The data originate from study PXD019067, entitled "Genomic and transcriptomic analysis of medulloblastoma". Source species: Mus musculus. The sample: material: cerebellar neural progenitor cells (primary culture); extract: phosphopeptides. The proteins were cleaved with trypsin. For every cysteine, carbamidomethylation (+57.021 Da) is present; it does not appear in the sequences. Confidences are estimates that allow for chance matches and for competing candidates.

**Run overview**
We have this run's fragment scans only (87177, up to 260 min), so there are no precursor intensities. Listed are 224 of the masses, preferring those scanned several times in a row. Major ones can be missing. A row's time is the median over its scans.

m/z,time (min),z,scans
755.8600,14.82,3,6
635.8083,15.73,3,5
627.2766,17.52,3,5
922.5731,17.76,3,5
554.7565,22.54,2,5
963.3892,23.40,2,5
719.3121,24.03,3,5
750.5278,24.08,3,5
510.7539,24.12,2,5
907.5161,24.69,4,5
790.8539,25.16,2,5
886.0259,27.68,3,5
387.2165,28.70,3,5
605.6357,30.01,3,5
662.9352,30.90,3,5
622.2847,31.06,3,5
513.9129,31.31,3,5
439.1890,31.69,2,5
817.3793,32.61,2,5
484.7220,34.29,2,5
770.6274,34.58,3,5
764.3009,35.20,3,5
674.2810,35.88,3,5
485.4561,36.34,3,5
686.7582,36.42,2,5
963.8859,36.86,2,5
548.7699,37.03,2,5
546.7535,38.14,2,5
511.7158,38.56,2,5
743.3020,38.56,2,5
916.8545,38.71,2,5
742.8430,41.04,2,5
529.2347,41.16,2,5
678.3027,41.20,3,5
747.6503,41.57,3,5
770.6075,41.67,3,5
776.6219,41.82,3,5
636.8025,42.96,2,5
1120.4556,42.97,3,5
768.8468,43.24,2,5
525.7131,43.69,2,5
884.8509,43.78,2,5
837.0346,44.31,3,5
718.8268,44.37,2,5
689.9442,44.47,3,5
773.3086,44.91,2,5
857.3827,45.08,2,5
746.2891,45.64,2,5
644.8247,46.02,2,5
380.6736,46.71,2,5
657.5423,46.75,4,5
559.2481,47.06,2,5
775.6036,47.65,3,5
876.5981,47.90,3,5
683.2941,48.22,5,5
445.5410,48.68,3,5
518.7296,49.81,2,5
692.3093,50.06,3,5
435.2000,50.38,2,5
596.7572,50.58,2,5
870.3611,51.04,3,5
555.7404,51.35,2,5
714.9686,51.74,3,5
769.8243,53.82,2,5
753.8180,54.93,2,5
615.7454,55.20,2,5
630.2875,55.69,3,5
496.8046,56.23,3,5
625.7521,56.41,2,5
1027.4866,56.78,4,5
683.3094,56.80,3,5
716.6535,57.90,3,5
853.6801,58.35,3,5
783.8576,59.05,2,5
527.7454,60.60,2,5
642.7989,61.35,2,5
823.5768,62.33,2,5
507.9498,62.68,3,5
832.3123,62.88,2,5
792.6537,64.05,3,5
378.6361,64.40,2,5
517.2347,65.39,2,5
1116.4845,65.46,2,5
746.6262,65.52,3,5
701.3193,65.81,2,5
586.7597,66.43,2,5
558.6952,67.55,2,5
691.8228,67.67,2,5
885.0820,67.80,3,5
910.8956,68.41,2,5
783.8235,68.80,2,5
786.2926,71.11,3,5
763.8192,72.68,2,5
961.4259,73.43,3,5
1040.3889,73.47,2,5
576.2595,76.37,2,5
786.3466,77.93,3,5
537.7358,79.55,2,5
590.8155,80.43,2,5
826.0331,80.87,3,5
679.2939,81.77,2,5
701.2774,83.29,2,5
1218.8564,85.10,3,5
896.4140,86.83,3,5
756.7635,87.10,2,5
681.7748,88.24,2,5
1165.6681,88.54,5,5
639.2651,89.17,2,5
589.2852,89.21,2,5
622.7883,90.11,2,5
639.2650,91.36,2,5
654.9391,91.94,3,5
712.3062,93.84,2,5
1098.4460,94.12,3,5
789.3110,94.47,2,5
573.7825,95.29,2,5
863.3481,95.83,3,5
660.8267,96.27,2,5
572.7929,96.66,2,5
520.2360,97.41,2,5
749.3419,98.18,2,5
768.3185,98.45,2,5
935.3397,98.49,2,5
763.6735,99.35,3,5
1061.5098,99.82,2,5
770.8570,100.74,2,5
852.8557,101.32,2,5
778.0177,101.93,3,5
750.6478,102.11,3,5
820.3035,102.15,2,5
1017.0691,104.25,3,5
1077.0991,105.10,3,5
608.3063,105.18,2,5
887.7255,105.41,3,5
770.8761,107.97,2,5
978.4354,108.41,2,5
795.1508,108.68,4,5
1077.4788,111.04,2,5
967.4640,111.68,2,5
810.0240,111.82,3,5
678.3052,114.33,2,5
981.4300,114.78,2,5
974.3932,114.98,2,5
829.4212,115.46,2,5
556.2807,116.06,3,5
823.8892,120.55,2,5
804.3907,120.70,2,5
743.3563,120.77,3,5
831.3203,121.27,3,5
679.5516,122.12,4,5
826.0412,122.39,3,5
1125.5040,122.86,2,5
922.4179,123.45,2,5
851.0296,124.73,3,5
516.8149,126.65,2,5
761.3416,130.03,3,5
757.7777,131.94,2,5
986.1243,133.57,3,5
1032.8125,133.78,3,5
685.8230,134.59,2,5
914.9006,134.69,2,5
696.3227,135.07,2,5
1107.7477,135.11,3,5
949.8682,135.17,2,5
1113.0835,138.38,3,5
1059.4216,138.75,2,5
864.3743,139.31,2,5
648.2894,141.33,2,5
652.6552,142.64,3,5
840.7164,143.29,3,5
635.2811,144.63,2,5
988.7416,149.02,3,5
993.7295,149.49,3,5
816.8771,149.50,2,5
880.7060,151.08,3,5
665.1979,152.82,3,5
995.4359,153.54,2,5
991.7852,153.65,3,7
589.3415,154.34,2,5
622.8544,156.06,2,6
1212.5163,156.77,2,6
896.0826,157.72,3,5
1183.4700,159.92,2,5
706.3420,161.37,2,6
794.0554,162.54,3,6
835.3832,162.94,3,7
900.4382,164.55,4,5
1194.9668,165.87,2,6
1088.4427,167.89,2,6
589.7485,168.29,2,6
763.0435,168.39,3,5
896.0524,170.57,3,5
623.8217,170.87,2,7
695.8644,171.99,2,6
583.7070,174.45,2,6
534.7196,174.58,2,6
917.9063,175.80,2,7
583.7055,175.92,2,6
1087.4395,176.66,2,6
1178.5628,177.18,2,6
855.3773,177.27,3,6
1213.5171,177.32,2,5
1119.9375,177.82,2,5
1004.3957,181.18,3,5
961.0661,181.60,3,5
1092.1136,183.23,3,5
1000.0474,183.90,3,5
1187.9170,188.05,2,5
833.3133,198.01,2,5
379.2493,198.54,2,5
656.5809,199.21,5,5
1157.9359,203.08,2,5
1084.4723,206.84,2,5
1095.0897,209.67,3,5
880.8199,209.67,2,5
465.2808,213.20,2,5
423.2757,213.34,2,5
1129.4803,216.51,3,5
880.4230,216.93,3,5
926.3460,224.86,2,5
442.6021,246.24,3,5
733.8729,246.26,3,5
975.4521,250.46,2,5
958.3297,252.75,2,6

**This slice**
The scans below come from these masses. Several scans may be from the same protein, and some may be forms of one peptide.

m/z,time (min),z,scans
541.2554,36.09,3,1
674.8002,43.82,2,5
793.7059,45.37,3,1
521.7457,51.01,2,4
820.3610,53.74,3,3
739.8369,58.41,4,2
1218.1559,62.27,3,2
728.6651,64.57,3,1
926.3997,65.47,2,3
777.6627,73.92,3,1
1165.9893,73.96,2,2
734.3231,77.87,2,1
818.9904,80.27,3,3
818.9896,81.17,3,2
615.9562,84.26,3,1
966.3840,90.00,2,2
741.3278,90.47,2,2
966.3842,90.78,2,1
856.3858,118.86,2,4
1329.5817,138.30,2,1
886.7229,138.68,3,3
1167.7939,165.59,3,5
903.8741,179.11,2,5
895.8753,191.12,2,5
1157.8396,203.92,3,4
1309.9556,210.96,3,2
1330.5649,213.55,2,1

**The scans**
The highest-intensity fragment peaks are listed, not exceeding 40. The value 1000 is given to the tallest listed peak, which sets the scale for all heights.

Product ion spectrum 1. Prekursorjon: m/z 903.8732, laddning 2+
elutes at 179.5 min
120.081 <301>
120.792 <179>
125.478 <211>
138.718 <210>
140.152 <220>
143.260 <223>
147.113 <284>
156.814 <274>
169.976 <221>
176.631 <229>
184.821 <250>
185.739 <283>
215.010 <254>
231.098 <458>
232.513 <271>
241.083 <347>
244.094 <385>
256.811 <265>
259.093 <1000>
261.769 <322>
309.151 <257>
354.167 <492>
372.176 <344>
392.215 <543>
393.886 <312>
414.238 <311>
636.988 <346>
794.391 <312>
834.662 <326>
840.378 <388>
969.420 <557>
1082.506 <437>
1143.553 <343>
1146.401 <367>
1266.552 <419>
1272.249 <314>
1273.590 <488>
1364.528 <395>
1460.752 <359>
Peaks accounted for: y1 +K = 147.113 | y4 +SSA = 392.215 | y8 = 840.378 | y9 +E = 969.420 | y10 +L = 1082.506 | y12 +S(ph)D = 1364.528 | b2 +EE = 259.093 | b3 +L = 372.176 | y12-H3PO4 = 1266.552 | b2-H2O = 241.083 | b3-H2O = 354.167 | a2 = 231.098
Best hit: EELAS(ph)DLEEM(ox)ATSSAK (99%)

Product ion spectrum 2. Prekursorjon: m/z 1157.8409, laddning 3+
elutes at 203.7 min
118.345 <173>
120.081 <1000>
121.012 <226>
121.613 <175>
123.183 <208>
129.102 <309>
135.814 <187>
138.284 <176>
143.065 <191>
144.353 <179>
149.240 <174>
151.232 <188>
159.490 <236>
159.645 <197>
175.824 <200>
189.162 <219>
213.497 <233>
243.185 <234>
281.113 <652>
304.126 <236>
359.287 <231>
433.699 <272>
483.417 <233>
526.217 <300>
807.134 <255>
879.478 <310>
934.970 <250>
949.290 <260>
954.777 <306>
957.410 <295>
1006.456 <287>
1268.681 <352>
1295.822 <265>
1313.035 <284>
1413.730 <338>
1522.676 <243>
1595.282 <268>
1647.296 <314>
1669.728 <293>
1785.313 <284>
Peaks accounted for: -
Best hit: no confident match

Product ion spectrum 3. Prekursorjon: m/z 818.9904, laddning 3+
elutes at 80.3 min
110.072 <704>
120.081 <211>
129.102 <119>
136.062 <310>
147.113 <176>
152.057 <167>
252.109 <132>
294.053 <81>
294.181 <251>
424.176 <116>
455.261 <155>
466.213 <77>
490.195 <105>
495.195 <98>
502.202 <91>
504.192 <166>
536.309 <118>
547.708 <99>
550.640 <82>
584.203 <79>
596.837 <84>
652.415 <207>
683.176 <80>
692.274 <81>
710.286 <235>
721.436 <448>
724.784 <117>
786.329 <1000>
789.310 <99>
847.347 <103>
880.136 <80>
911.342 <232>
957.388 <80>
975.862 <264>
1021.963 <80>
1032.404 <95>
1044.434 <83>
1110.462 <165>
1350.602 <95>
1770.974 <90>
Peaks accounted for: y1 +K = 147.113 | y2 +F = 294.181 | y4 +EL = 536.309 | b2 +HN = 252.109 | b4 +QD = 495.195 | b6 +SQ = 710.286 | b7 +H = 847.347 | b7++ = 424.176 | b8++ +C = 504.192 | b9++ +S = 547.708 | y1-H2O = 129.102 | y12-H3PO4 = 1350.602 | y19-H3PO4++ = 1110.462 | b6-H2O = 692.274 | b14-H3PO4++ = 789.310 | b16-H3PO4++ = 911.342 | b17-H3PO4++ = 975.862 | b18-H3PO4++ = 1032.404 | precursor-H3PO4+++ = 786.329 | imm. H = 110.072 | imm. F = 120.081
Best hit: HNQDSQHCSLS(ph)GDEEDELFK (95%)

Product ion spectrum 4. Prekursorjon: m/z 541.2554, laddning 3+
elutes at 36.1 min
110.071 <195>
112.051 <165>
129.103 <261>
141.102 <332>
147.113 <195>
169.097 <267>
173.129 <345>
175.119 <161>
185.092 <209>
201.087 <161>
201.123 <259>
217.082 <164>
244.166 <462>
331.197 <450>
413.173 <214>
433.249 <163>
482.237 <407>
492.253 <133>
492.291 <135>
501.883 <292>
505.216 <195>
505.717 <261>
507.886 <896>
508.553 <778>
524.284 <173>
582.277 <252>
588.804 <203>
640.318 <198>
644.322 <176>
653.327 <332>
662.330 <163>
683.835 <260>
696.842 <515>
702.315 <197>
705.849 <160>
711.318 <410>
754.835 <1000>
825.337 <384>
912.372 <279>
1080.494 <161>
Peaks accounted for: y1 +K = 147.113 | y3 +PS = 331.197 | y8++ = 482.237 | y10++ +AE = 582.277 | y12++ +EE = 711.318 | y13++ +S = 754.835 | b2 +LS = 201.123 | y1-H2O = 129.103 | y8-H3PO4++ = 433.249 | y12-H3PO4++ = 662.330 | y12-H2O++ = 702.315 | y13-H3PO4++ = 705.849 | a2 = 173.129
Best hit: LSEEAEPRPTT(ph)PSK (70%) or LSEEAEPRPT(ph)TPSK (15%)
These differ only in where the modification sits.

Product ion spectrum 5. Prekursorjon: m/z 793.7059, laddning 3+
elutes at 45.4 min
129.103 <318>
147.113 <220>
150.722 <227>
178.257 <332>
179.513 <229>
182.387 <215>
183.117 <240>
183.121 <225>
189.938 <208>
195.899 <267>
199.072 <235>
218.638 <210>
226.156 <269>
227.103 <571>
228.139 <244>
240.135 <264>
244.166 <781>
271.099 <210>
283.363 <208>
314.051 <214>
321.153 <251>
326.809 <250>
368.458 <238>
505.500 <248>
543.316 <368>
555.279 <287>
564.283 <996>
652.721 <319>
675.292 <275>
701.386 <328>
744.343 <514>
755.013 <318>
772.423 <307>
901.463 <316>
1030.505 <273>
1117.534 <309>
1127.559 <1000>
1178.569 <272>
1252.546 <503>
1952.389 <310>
Peaks accounted for: y1 +K = 147.113 | y2 +P = 244.166 | y5 +PTT = 543.316 | y7 +AS = 701.386 | y8 +A = 772.423 | y9 +E = 901.463 | y10 +E = 1030.505 | y11 +P = 1127.559 | y11++ = 564.283 | b11 = 1252.546 | y1-H2O = 129.103 | y2-H2O = 226.156 | y11-H2O++ = 555.279 | EP internal = 227.103
Best hit: KSS(ph)PKEEVASEPEEAASPTTPK (60%) or KS(ph)SPKEEVASEPEEAASPTTPK (25%)
These differ only in where the modification sits.

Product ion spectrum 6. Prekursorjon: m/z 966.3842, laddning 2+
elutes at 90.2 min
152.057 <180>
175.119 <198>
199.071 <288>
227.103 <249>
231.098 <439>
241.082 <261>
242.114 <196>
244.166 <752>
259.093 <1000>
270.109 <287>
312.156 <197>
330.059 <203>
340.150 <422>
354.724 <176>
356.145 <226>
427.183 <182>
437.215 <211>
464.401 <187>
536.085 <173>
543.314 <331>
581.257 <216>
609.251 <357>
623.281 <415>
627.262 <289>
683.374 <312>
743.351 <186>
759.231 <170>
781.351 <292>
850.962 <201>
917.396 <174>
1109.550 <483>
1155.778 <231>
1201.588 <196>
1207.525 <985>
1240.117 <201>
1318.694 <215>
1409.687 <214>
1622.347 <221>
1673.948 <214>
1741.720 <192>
Peaks accounted for: y2 +PK = 244.166 | y5 +PTT(ph) = 623.281 | y7 +AS = 781.351 | y11 = 1207.525 | b2 +EE = 259.093 | y7-H3PO4 = 683.374 | y11-H3PO4 = 1109.550 | b2-H2O = 241.082 | b3-H2O = 340.150 | b6-H3PO4 = 627.262 | a2 = 231.098 | precursor-H3PO4++ = 917.396 | EP internal = 227.103 | EPE internal = 356.145 | PEEA internal = 427.183
Best hit: EEVAS(ph)EPEEAASPTT(ph)PK (55%) or EEVAS(ph)EPEEAAS(ph)PTTPK (25%) or EEVAS(ph)EPEEAASPT(ph)TPK (5%)
These differ only in where the modification sits.

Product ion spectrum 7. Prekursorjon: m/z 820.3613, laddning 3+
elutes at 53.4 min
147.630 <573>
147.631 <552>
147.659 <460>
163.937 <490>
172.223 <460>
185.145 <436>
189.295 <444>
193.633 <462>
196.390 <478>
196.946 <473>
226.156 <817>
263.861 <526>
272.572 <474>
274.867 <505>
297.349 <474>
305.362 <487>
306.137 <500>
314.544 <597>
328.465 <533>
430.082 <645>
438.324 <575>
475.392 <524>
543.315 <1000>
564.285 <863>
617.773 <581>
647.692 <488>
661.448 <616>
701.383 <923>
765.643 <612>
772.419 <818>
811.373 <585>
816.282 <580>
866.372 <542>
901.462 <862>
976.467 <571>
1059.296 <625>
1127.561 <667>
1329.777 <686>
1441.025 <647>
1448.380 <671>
Peaks accounted for: y5 = 543.315 | y7 +AS = 701.383 | y8 +A = 772.419 | y9 +E = 901.462 | y11 +PE = 1127.561 | y11++ = 564.285 | y2-H2O = 226.156 | b11-H3PO4++ = 617.773 | b16-H3PO4++ = 866.372
Best hit: KS(ph)S(ph)PKEEVASEPEEAASPTTPK (55%) or KSS(ph)PKEEVAS(ph)EPEEAASPTTPK (25%) or KS(ph)SPKEEVAS(ph)EPEEAASPTTPK (10%)
These differ only in where the modification sits.

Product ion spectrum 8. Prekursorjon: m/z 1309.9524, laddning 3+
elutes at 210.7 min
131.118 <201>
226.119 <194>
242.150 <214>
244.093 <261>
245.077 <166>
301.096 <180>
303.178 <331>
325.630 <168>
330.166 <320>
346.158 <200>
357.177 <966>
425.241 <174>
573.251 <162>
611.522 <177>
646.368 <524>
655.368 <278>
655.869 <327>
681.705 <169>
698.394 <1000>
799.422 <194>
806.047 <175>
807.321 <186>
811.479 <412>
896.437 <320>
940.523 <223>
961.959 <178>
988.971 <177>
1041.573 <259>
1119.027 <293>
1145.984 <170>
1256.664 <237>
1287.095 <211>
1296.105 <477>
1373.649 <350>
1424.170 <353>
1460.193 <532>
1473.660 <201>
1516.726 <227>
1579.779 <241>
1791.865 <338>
Peaks accounted for: y3 +AGR = 303.178 | y7 = 698.394 | y8 +L = 811.479 | y9 +E = 940.523 | y10 +T = 1041.573 | y12 +NT = 1256.664 | y15 +GEH = 1579.779 | y17 +PD = 1791.865 | y17++ = 896.437 | b2 +LQ = 242.150 | b3 +D = 357.177 | b7 = 799.422 | y27-H3PO4++ = 1373.649 | y28-H3PO4++ = 1424.170 | PQ internal = 226.119 | QD internal = 244.093 | ISE internal = 330.166
Best hit: LQDISELLATGVGLS(ph)DSEVEPDGEHNTTELPQAVAGR (45%) or LQDISELLATGVGLSDS(ph)EVEPDGEHNTTELPQAVAGR (40%)
These differ only in where the modification sits.

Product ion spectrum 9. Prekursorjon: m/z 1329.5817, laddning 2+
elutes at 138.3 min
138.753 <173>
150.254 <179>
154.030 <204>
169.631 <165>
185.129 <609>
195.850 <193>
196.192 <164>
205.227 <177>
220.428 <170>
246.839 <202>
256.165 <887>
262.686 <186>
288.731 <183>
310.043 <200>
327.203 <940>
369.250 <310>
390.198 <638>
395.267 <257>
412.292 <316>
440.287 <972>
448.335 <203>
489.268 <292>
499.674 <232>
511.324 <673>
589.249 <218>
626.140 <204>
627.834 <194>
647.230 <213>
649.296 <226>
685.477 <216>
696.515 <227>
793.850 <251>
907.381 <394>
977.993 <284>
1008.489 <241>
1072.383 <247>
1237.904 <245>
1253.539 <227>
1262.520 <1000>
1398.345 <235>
Peaks accounted for: y3 +NEK = 390.198 | y4 +V = 489.268 | y7 +CEE = 907.381 | y10 +PEE = 1262.520 | b2 +LA = 185.129 | b3 +A = 256.165 | b4 +L = 369.250 | b5 +A = 440.287 | a5 = 412.292 | AALA internal = 327.203
Best hit: LAALALASSENSST(ph)PEECEEVNEK (35%) or LAALALASSENSS(ph)TPEECEEVNEK (20%) or LAALALASSENS(ph)STPEECEEVNEK (20%) or LAALALASS(ph)ENSSTPEECEEVNEK (5%)
These differ only in where the modification sits.

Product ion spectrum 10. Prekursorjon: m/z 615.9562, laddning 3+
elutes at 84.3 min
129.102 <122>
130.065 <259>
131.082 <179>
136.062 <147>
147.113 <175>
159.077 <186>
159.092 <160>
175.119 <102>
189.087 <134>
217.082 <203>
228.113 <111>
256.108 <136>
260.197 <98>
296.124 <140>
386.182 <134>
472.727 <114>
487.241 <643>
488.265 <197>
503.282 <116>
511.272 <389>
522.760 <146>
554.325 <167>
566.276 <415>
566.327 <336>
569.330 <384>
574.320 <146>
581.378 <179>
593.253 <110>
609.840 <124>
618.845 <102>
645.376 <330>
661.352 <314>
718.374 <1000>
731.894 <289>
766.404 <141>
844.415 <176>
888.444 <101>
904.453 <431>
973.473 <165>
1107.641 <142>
Peaks accounted for: y1 +K = 147.113 | y5 = 569.330 | y10 = 1107.641 | y10++ = 554.325 | y11++ +E = 618.845 | y13++ +PE = 731.894 | y13+++ = 488.265 | b2 +SE = 217.082 | y1-H2O = 129.102 | y11-H2O++ = 609.840 | y14-H3PO4++ = 766.404 | a2 = 189.087
Best hit: SES(ph)PEEPALEKPPLDK (90%)

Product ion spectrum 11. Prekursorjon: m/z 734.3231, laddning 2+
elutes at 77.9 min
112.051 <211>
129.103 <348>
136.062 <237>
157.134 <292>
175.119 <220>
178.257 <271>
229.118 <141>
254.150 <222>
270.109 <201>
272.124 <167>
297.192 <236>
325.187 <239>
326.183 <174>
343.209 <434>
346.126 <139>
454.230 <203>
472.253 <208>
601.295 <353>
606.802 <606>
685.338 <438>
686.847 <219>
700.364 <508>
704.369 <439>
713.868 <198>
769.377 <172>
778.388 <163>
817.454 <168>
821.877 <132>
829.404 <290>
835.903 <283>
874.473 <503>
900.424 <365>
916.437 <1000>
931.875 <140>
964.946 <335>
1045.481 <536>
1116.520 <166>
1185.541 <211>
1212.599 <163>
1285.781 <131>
Peaks accounted for: y1 +R = 175.119 | y3 +PA = 343.209 | y4 +E = 472.253 | y5 +E = 601.295 | y6 +V = 700.364 | y7 +E = 829.404 | y8 +S = 916.437 | y9 +E = 1045.481 | y10 +A = 1116.520 | y3-NH3 = 326.183 | y11-H3PO4 = 1185.541 | b3-H3PO4 = 254.150 | b4-H3PO4 = 325.187 | b5-H3PO4 = 454.230 | b8-H3PO4 = 769.377 | a2 = 157.134 | precursor-H3PO4++ = 685.338 | EV internal = 229.118 | ESE internal = 346.126
Best hit: ALS(ph)AESEVEEPAR (99%)

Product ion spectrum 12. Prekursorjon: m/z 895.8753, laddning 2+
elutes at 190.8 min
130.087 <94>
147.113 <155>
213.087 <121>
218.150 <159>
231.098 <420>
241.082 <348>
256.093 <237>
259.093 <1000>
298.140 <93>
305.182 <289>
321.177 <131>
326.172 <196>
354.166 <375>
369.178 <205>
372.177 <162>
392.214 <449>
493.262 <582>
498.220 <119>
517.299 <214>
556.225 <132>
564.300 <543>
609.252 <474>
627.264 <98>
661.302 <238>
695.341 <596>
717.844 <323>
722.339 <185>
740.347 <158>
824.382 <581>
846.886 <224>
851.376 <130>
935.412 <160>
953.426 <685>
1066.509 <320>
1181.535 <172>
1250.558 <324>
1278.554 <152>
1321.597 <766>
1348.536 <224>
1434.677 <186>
Compared with scan 1, the neutral mass is about 16.00 Da lighter. Shared peaks include that scan's b2, b3, y1 and y4. Shifted by that mass: that scan's y8 to 824.382, y9 to 953.426, y10 to 1066.509, y12 to 1348.536.
Peaks accounted for: y1 +K = 147.113 | y2 +A = 218.150 | y3 +S = 305.182 | y4 +S = 392.214 | y5 +T = 493.262 | y6 +A = 564.300 | y7 +M = 695.341 | y8 +E = 824.382 | y9 +E = 953.426 | y10 +L = 1066.509 | y11 +D = 1181.535 | y12 +S(ph) = 1348.536 | b2 +EE = 259.093 | b3 +L = 372.177 | y1-NH3 = 130.087 | y9-H2O = 935.412 | y12-H3PO4 = 1250.558 | y13-H3PO4 = 1321.597 | y13-H3PO4++ = 661.302 | y14-H3PO4 = 1434.677 | y14-H3PO4++ = 717.844 | b2-H2O = 241.082 | b3-H2O = 354.166 | b6-H3PO4 = 627.264 | b7-H3PO4 = 740.347 | a2 = 231.098 | precursor-H3PO4++ = 846.886
Best hit: EELAS(ph)DLEEMATSSAK (99%)

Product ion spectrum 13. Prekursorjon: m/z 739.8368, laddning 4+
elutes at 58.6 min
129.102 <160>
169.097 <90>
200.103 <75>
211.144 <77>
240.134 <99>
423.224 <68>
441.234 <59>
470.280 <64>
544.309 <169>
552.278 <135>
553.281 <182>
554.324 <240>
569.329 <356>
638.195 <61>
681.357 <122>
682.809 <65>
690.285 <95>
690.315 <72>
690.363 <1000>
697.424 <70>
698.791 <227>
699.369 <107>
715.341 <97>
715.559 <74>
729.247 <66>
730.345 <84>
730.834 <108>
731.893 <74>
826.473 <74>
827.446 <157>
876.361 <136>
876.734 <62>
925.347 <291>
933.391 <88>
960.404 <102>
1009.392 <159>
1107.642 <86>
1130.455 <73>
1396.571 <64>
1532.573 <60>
Against scan 10, this peptide measures about 1110.47 Da heavier. Shared peaks include scan 10's y5, y10, y10++ and y13++.
Peaks accounted for: y5 = 569.329 | y6 +K = 697.424 | y7 +E = 826.473 | y8++ +L = 470.280 | y10 +PA = 1107.642 | y10++ = 554.324 | y13++ +PEE = 731.893 | y23+++ = 876.734 | b2 +AQ = 200.103 | b16++ = 925.347 | b18++ +PA = 1009.392 | b20++ +LE = 1130.455 | y1-H2O = 129.102 | b13-H3PO4 = 1396.571 | b13-H3PO4++ = 698.791 | b16-H3PO4++ = 876.361 | b18-H3PO4++ = 960.404 | precursor-H3PO4++++ = 715.341 | PA internal = 169.097 | PL internal = 211.144 | PPLD internal = 423.224
Best hit: AQEHTDTGDRSES(ph)PEEPALEKPPLDK (60%) or AQEHTDTGDRS(ph)ESPEEPALEKPPLDK (15%) or AQEHT(ph)DTGDRSESPEEPALEKPPLDK (10%) or AQEHTDT(ph)GDRSESPEEPALEKPPLDK (5%)
These differ only in where the modification sits.

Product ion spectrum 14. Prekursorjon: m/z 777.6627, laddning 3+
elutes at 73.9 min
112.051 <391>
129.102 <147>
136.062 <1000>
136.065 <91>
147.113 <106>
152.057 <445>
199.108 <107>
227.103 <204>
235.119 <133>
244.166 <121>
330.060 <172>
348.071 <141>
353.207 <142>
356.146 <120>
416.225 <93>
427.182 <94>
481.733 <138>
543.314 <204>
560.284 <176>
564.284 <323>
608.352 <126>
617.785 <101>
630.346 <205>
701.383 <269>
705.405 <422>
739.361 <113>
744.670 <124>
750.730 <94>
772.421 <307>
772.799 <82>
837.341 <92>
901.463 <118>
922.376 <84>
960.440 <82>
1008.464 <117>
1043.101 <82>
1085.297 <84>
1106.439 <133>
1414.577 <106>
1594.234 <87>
Peaks accounted for: y1 +K = 147.113 | y2 +P = 244.166 | y5 +PTT = 543.314 | y6 +S = 630.346 | y7 +A = 701.383 | y8 +A = 772.421 | y9 +E = 901.463 | y11++ +PE = 564.284 | b7 = 837.341 | y1-H2O = 129.102 | b7-H3PO4 = 739.361 | b10-H3PO4 = 1106.439 | EPE internal = 356.146 | PEEA internal = 427.182
Best hit: SS(ph)PKEEVAS(ph)EPEEAASPTTPK (65%) or S(ph)SPKEEVAS(ph)EPEEAASPTTPK (20%)
These differ only in where the modification sits.

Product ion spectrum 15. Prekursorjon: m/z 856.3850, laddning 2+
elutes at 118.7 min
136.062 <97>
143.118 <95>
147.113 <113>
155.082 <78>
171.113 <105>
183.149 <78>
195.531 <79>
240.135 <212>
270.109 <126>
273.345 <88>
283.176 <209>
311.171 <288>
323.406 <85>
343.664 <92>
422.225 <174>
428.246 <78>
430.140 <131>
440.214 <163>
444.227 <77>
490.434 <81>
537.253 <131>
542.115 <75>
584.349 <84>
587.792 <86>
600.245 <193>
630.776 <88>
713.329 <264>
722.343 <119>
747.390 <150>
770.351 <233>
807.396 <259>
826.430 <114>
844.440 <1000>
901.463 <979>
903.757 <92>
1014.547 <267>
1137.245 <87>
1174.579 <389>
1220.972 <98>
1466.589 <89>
Peaks accounted for: y1 +K = 147.113 | y4 +SST = 422.225 | y5 +D = 537.253 | y7 +PL = 747.390 | y8 +P = 844.440 | y9 +G = 901.463 | y10 +L = 1014.547 | y11 +C = 1174.579 | y11++ = 587.792 | b2 +AV = 171.113 | y8-H2O = 826.430 | y14-H3PO4++ = 722.343 | b3-H3PO4 = 240.135 | b4-H3PO4 = 311.171 | b5-H3PO4 = 440.214 | b6-H3PO4 = 600.245 | b7-H3PO4 = 713.329 | b8-H3PO4 = 770.351 | a2 = 143.118 | precursor-H3PO4++ = 807.396 | GP internal = 155.082
Best hit: AVS(ph)AECLGPPLDSSTK (99%)

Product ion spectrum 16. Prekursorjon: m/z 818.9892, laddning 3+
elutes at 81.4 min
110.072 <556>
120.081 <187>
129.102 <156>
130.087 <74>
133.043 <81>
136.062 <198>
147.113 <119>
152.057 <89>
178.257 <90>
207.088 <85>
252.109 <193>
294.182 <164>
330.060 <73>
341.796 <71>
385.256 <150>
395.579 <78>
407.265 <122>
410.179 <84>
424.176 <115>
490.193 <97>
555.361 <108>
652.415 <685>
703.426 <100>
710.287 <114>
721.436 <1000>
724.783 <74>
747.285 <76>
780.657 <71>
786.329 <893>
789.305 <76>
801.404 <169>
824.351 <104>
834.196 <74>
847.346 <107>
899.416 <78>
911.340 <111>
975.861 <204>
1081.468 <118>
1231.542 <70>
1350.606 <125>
The same precursor as scan 3. Recurring here: that scan's b2, b6, b7, b7++, y1 and y2.
Peaks accounted for: y1 +K = 147.113 | y2 +F = 294.182 | y3 +L = 407.265 | y9 = 1081.468 | b2 +HN = 252.109 | b6 = 710.287 | b7 +H = 847.346 | b7++ = 424.176 | y1-H2O = 129.102 | y1-NH3 = 130.087 | y12-H3PO4 = 1350.606 | y14-H3PO4++ = 824.351 | b14-H3PO4++ = 789.305 | b16-H3PO4++ = 911.340 | b17-H3PO4++ = 975.861 | precursor-H3PO4+++ = 786.329 | imm. H = 110.072 | imm. F = 120.081 | imm. C(cam) = 133.043
Best hit: HNQDSQHCSLS(ph)GDEEDELFK (65%) or HNQDSQHCS(ph)LSGDEEDELFK (35%)
These differ only in where the modification sits.

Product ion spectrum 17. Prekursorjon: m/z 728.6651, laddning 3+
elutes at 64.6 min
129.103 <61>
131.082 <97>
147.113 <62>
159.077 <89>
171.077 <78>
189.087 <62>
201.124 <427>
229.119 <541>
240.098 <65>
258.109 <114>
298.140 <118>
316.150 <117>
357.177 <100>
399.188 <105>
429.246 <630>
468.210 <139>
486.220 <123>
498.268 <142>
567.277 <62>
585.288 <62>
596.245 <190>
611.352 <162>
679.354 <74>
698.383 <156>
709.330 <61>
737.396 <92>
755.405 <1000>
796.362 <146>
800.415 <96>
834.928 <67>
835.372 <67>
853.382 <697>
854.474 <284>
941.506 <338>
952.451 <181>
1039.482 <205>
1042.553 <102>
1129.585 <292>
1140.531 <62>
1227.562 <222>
Peaks accounted for: y1 +K = 147.113 | y2++ +N = 131.082 | y15++ = 800.415 | b2 +SA = 159.077 | y1-H2O = 129.103 | y16-H3PO4++ = 834.928 | y19-H2O++ = 1039.482
Best hit: SAEES(ph)PSGTLEATEKEPVNK isolated at M+1 (55%)

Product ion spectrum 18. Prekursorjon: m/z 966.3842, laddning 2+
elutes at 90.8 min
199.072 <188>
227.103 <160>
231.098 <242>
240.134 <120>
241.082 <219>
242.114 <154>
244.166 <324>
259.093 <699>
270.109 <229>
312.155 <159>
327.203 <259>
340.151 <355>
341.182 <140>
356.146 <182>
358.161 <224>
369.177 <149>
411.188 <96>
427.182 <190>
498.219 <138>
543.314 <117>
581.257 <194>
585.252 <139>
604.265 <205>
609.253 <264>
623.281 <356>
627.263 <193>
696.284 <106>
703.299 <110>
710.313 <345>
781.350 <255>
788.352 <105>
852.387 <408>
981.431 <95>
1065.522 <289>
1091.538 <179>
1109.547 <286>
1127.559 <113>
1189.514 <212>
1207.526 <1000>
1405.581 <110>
Peaks accounted for: y2 +PK = 244.166 | y5 +PTT(ph) = 623.281 | y6 +S = 710.313 | y7 +A = 781.350 | y8 +A = 852.387 | y9 +E = 981.431 | y11 +PE = 1207.526 | y11++ = 604.265 | b2 +EE = 259.093 | b3 +V = 358.161 | y3-H3PO4 = 327.203 | y11-H3PO4 = 1109.547 | y11-H2O = 1189.514 | y13-H3PO4 = 1405.581 | y13-H3PO4++ = 703.299 | y15-H3PO4++ = 788.352 | b2-H2O = 241.082 | b3-H2O = 340.151 | b4-H2O = 411.188 | b5-H3PO4 = 498.219 | b6-H3PO4 = 627.263 | a2 = 231.098 | EP internal = 227.103 | EPE internal = 356.146 | PEEA internal = 427.182 | PEEAAS internal = 585.252
Best hit: EEVAS(ph)EPEEAASPTT(ph)PK (90%)

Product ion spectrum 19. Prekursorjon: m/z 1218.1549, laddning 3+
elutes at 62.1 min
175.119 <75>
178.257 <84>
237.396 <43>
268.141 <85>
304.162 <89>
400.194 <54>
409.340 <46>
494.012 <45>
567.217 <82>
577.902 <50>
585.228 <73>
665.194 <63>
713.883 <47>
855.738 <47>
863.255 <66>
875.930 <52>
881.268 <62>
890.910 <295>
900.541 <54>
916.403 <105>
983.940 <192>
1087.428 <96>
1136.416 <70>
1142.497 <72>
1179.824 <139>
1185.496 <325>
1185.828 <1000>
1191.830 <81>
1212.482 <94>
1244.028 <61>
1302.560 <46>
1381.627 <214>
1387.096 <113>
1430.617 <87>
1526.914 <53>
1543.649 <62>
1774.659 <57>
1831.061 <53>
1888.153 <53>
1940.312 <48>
Peaks accounted for: y1 +R = 175.119 | y2 +E = 304.162 | y7 = 916.403 | y9 +PE = 1142.497 | y12 +PAA = 1381.627 | y15++ +QRD = 890.910 | y17++ +AD = 983.940 | y23++ = 1244.028 | b2 +(pyro)-QR = 268.141 | b5 +SDD = 585.228 | b7 +ES(ph) = 881.268 | b21++ = 1136.416 | b5-H2O = 567.217 | b7-H2O = 863.255 | b18-H3PO4 = 1774.659 | b21-H3PO4++ = 1087.428 | precursor-H3PO4+++ = 1185.496 | precursor-NH3+++ = 1212.482 | DQR internal = 400.194 | precursor-H3PO4+++ iso1 = 1185.828
Best hit: (pyro)-QRSDDES(ph)PSTSSGSSDADQRDPAAPEPEEQEER (45%) or (pyro)-QRS(ph)DDESPSTSSGSSDADQRDPAAPEPEEQEER (40%)
These differ only in where the modification sits.

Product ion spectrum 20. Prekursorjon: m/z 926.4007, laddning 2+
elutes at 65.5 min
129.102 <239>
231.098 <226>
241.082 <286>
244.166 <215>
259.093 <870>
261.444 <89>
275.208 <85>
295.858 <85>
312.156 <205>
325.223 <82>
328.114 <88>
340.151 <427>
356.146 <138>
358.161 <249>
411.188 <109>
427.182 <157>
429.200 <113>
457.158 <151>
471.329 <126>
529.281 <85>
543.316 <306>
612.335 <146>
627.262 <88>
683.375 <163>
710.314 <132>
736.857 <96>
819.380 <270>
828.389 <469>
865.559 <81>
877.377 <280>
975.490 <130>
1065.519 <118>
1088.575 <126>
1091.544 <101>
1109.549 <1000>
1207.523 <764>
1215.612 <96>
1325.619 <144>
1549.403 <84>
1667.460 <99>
Compared with scan 18, this peptide measures about 79.97 Da lighter. The peaks in common include scan 18's b2, b3, y2, y6 and y11. Moved by the same mass: scan 18's y5 to 543.316.
Peaks accounted for: y2 +PK = 244.166 | y5 +PTT = 543.316 | y6 +S(ph) = 710.314 | y11 = 1207.523 | b2 +EE = 259.093 | b3 +V = 358.161 | b4 +A = 429.200 | y1-H2O = 129.102 | y6-H3PO4 = 612.335 | y7-H3PO4 = 683.375 | y11-H3PO4 = 1109.549 | y13-H3PO4 = 1325.619 | b2-H2O = 241.082 | b3-H2O = 340.151 | b4-H2O = 411.188 | b6-H2O = 627.262 | a2 = 231.098 | EPE internal = 356.146 | PEEA internal = 427.182
Best hit: EEVASEPEEAAS(ph)PTTPK (95%)

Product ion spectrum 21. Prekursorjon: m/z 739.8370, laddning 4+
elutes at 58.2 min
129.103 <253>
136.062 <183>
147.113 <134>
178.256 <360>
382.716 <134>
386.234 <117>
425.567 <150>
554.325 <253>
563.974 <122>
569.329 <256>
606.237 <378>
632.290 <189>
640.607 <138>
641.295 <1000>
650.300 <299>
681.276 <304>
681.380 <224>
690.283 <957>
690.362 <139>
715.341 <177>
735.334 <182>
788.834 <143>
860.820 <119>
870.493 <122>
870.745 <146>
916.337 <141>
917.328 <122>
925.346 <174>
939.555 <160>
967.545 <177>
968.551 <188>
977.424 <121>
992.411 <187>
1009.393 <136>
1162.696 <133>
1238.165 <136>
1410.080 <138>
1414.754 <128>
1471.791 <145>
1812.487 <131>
Peaks accounted for: y1 +K = 147.113 | y5 = 569.329 | y8 +LEK = 939.555 | y10++ +PA = 554.325 | b15++ = 860.820 | b16++ +E = 925.346 | b18++ +PA = 1009.393 | y1-H2O = 129.103 | b16-H2O++ = 916.337 | precursor-H3PO4++++ = 715.341 | precursor-H2O++++ = 735.334
Best hit: AQEHTDTGDRSES(ph)PEEPALEKPPLDK (40%) or AQEHTDTGDRS(ph)ESPEEPALEKPPLDK (10%) or AQEHT(ph)DTGDRSESPEEPALEKPPLDK (5%)
These differ only in where the modification sits.

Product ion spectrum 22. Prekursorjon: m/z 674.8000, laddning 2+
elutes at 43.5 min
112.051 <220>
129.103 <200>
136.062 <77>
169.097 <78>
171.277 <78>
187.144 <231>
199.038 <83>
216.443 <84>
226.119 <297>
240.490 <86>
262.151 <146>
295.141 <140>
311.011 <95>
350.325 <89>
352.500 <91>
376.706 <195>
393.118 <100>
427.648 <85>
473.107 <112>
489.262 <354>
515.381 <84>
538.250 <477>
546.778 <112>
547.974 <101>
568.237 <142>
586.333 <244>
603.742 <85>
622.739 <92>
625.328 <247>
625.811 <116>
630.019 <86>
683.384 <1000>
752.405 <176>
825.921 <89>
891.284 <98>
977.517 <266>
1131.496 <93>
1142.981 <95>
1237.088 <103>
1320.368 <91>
Peaks accounted for: y2 +SR = 262.151 | y5 +PQV = 586.333 | y6 +P = 683.384 | y9++ +PQS(ph) = 538.250 | y7-H3PO4 = 752.405 | y7-H3PO4++ = 376.706 | y9-H3PO4 = 977.517 | y9-H3PO4++ = 489.262 | y10-H3PO4++ = 546.778 | b6-H3PO4 = 568.237 | precursor-H3PO4++ = 625.811 | PQ internal = 226.119 | PQS(ph) internal = 393.118
Best hit: ASDPQS(ph)PPQVSR (98%)

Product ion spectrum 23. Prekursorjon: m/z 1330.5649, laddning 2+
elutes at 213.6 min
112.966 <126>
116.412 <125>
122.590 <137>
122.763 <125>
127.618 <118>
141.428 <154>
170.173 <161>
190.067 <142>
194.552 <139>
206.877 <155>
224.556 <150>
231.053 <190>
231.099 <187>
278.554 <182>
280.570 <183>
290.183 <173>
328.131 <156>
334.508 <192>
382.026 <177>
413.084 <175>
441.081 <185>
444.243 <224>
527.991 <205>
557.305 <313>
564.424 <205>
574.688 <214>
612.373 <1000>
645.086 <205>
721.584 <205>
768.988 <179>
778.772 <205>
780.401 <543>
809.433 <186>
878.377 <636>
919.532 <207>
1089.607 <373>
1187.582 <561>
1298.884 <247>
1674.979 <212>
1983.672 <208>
Peaks accounted for: y5 = 557.305 | y8 +PGS(ph) = 878.377 | y11 +PVL = 1187.582 | y8-H3PO4 = 780.401 | y11-H3PO4 = 1089.607
Best hit: ESS(ph)PSWSTDSSLEPVLPGS(ph)PTPSR (25%) or ES(ph)SPSWSTDSSLEPVLPGS(ph)PTPSR (5%) or ESSPSWSTDSS(ph)LEPVLPGS(ph)PTPSR (5%) or ESSPS(ph)WSTDSSLEPVLPGS(ph)PTPSR (5%)
These differ only in where the modification sits.

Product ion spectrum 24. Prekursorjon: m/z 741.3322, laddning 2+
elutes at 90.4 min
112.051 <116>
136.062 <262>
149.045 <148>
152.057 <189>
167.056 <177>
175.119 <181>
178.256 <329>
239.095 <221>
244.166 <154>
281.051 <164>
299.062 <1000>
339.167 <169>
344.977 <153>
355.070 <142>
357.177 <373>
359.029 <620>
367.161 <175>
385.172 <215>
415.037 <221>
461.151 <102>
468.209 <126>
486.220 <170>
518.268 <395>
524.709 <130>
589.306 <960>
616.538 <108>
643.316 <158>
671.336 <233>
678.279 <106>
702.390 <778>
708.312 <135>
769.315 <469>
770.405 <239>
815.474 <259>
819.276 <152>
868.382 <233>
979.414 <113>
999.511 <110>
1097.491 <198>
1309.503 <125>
Peaks accounted for: y2 +PK = 244.166 | y6 = 769.315 | y7 +V = 868.382 | y9 +TQ = 1097.491 | b4 = 385.172 | b5 +T = 486.220 | y6-H3PO4 = 671.336 | y7-H3PO4 = 770.405 | y8-NH3 = 979.414 | y9-H3PO4 = 999.511 | b4-H2O = 367.161 | b5-H2O = 468.209 | a4 = 357.177
Best hit: (pyro)-QSSVTQVTEQS(ph)PK (90%)

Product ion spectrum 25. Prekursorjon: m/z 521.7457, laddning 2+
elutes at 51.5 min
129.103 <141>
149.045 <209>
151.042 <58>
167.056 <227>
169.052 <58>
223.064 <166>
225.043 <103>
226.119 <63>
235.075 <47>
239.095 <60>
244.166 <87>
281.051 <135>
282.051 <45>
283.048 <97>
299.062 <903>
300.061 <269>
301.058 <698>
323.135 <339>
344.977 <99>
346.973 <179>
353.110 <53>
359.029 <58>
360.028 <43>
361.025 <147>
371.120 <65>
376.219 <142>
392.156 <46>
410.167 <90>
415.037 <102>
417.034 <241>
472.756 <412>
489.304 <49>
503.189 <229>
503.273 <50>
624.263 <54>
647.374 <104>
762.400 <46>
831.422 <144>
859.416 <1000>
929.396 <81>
Peaks accounted for: y6 = 647.374 | y7 +D = 762.400 | y8 +S(ph) = 929.396 | y1-H2O = 129.103 | y8-H3PO4 = 831.422 | precursor-H3PO4++ = 472.756
Best hit: LS(ph)DVVSSQK (90%)

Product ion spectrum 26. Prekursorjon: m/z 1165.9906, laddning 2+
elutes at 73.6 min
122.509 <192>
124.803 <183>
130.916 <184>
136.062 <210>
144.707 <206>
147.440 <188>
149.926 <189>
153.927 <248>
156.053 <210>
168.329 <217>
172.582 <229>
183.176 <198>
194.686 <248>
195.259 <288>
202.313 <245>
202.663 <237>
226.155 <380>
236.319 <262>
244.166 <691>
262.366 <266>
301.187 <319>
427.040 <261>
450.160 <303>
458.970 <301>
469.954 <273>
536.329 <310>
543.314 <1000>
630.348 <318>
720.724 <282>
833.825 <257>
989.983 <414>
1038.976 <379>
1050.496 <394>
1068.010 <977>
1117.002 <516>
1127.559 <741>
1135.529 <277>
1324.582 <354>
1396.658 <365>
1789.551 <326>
Peaks accounted for: y2 +PK = 244.166 | y5 +PTT = 543.314 | y6 +S = 630.348 | y11 = 1127.559 | y19++ = 1038.976 | y2-H2O = 226.155 | y14-H3PO4 = 1396.658 | y19-H3PO4++ = 989.983 | precursor-H3PO4++ = 1117.002
Best hit: S(ph)SPKEEVAS(ph)EPEEAASPTTPK (75%) or SS(ph)PKEEVAS(ph)EPEEAASPTTPK (15%)
These differ only in where the modification sits.

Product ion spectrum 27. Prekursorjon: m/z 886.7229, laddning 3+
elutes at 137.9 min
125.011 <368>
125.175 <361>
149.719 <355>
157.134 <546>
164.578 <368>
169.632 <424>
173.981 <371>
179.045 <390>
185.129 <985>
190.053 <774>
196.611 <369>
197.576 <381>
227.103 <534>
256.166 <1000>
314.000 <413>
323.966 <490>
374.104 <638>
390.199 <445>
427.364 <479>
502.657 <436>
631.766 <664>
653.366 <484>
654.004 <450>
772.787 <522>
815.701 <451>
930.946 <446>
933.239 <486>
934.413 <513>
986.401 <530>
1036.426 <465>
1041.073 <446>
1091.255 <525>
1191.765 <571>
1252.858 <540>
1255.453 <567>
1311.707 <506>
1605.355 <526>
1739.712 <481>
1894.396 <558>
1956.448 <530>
Peaks accounted for: y3 +NEK = 390.199 | y8 = 1036.426 | y10++ +PE = 631.766 | b2 +LA = 185.129 | b3 +A = 256.166 | a2 = 157.134
Best hit: LAALALASSENSST(ph)PEECEEVNEK (15%) or LAALALASSENSS(ph)TPEECEEVNEK (15%) or LAALALAS(ph)SENSSTPEECEEVNEK (10%) or LAALALASSENS(ph)STPEECEEVNEK (10%)
These differ only in where the modification sits.

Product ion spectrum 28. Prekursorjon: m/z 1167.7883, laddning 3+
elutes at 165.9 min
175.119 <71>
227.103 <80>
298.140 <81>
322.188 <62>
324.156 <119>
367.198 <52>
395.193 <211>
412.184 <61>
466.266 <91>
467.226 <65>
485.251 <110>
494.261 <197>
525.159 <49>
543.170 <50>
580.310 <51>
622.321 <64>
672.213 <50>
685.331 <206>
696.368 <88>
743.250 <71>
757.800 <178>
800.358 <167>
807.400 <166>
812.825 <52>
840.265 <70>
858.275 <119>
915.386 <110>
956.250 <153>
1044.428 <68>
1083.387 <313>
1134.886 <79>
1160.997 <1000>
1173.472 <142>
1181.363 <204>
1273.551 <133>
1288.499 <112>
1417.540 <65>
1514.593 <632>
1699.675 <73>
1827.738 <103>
Peaks accounted for: y1 +R = 175.119 | y2 +F = 322.188 | y3 +Y = 485.251 | y5 +AE = 685.331 | y6 +D = 800.358 | y7 +D = 915.386 | y8 +E = 1044.428 | y9 +E = 1173.472 | y10 +D = 1288.499 | y11 +E = 1417.540 | y12 +P = 1514.593 | y12++ = 757.800 | y14 +GQ = 1699.675 | y16 +GA = 1827.738 | y21++ = 1160.997 | y24++ +PGA = 1273.551 | b9 = 956.250 | b12 +PGA = 1181.363 | y13-H2O++ = 812.825 | b6-H3PO4 = 543.170 | b8-H3PO4 = 743.250 | b9-H3PO4 = 858.275 | b12-H3PO4 = 1083.387 | PE internal = 227.103 | PEA internal = 298.140 | PPE internal = 324.156 | APPE internal = 395.193 | GQPE internal = 412.184 | PPEAV internal = 494.261
Best hit: ADGDS(ph)DAEDPGAPPEAVGAGQPEDEEDDAEYFR (99%)

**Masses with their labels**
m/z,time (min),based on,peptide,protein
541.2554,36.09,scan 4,LSEEAEPRPTT(ph)PSK (site uncertain),Stk10
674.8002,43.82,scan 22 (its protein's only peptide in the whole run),ASDPQS(ph)PPQVSR,Taok1 (rests on one peptide)
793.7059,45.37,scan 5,KSS(ph)PKEEVASEPEEAASPTTPK (site uncertain),Nop56
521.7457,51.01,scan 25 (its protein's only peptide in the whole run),LS(ph)DVVSSQK,Chek1 (rests on one peptide)
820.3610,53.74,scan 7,KS(ph)S(ph)PKEEVASEPEEAASPTTPK (site uncertain),Nop56
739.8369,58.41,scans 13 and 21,AQEHTDTGDRSES(ph)PEEPALEKPPLDK (site uncertain),Tor1aip2
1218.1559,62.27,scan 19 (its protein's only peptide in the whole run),(pyro)-QRSDDES(ph)PSTSSGSSDADQRDPAAPEPEEQEER (site uncertain),Ube2e3 (rests on one peptide)
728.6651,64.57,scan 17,SAEES(ph)PSGTLEATEKEPVNK isolated at M+1 (uncertain),"Znf638, if the peptide is right"
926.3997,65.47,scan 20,EEVASEPEEAAS(ph)PTTPK,Nop56
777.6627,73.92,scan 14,SS(ph)PKEEVAS(ph)EPEEAASPTTPK (site uncertain),Nop56
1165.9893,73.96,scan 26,S(ph)SPKEEVAS(ph)EPEEAASPTTPK (site uncertain),Nop56
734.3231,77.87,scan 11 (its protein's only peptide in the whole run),ALS(ph)AESEVEEPAR,Znf513 (rests on one peptide)
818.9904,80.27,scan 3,HNQDSQHCSLS(ph)GDEEDELFK,Fkbp15
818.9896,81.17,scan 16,HNQDSQHCSLS(ph)GDEEDELFK (site uncertain),Fkbp15
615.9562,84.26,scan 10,SES(ph)PEEPALEKPPLDK,Tor1aip2
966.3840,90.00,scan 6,EEVAS(ph)EPEEAASPTT(ph)PK (site uncertain),Nop56
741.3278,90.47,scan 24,(pyro)-QSSVTQVTEQS(ph)PK,Znf638
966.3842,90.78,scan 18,EEVAS(ph)EPEEAASPTT(ph)PK,Nop56
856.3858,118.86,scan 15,AVS(ph)AECLGPPLDSSTK,Kif21b
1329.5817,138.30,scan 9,LAALALASSENSST(ph)PEECEEVNEK (site uncertain),Nop56
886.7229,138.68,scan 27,LAALALASSENSST(ph)PEECEEVNEK (only a guess),"Nop56, if the peptide is right"
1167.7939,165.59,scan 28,ADGDS(ph)DAEDPGAPPEAVGAGQPEDEEDDAEYFR,Ppan
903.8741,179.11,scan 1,EELAS(ph)DLEEM(ox)ATSSAK,Nop56
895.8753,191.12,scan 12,EELAS(ph)DLEEMATSSAK,Nop56
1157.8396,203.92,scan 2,unassigned,-
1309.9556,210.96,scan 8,LQDISELLATGVGLS(ph)DSEVEPDGEHNTTELPQAVAGR (site uncertain),Ppan
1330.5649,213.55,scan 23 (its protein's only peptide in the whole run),ESS(ph)PSWSTDSSLEPVLPGS(ph)PTPSR (only a guess),"Limd1, if the peptide is right (rests on one peptide)"

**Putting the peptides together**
- Scans 1, 5, 6, 7, 9, 12, 14, 18, 20 and 26: 5 peptides of Nucleolar protein 56 (Nop56, Q9D6Z1). These scans cover residues 454-477, 509-524 and 527-548 of its 580 residues. Scan 27 may belong here too.
- Scans 8 and 28: 2 peptides of Suppressor of SWI4 1 homolog (Ppan, Q91YU8). These scans cover residues 224-260 and 358-390 of its 470 residues.
- Scans 10 and 13: 2 peptides of Torsin-1A-interacting protein 2 (Tor1aip2, Q8BYU6). These scans cover residues 71-96 of its 502 residues. Scan 21 may belong here too.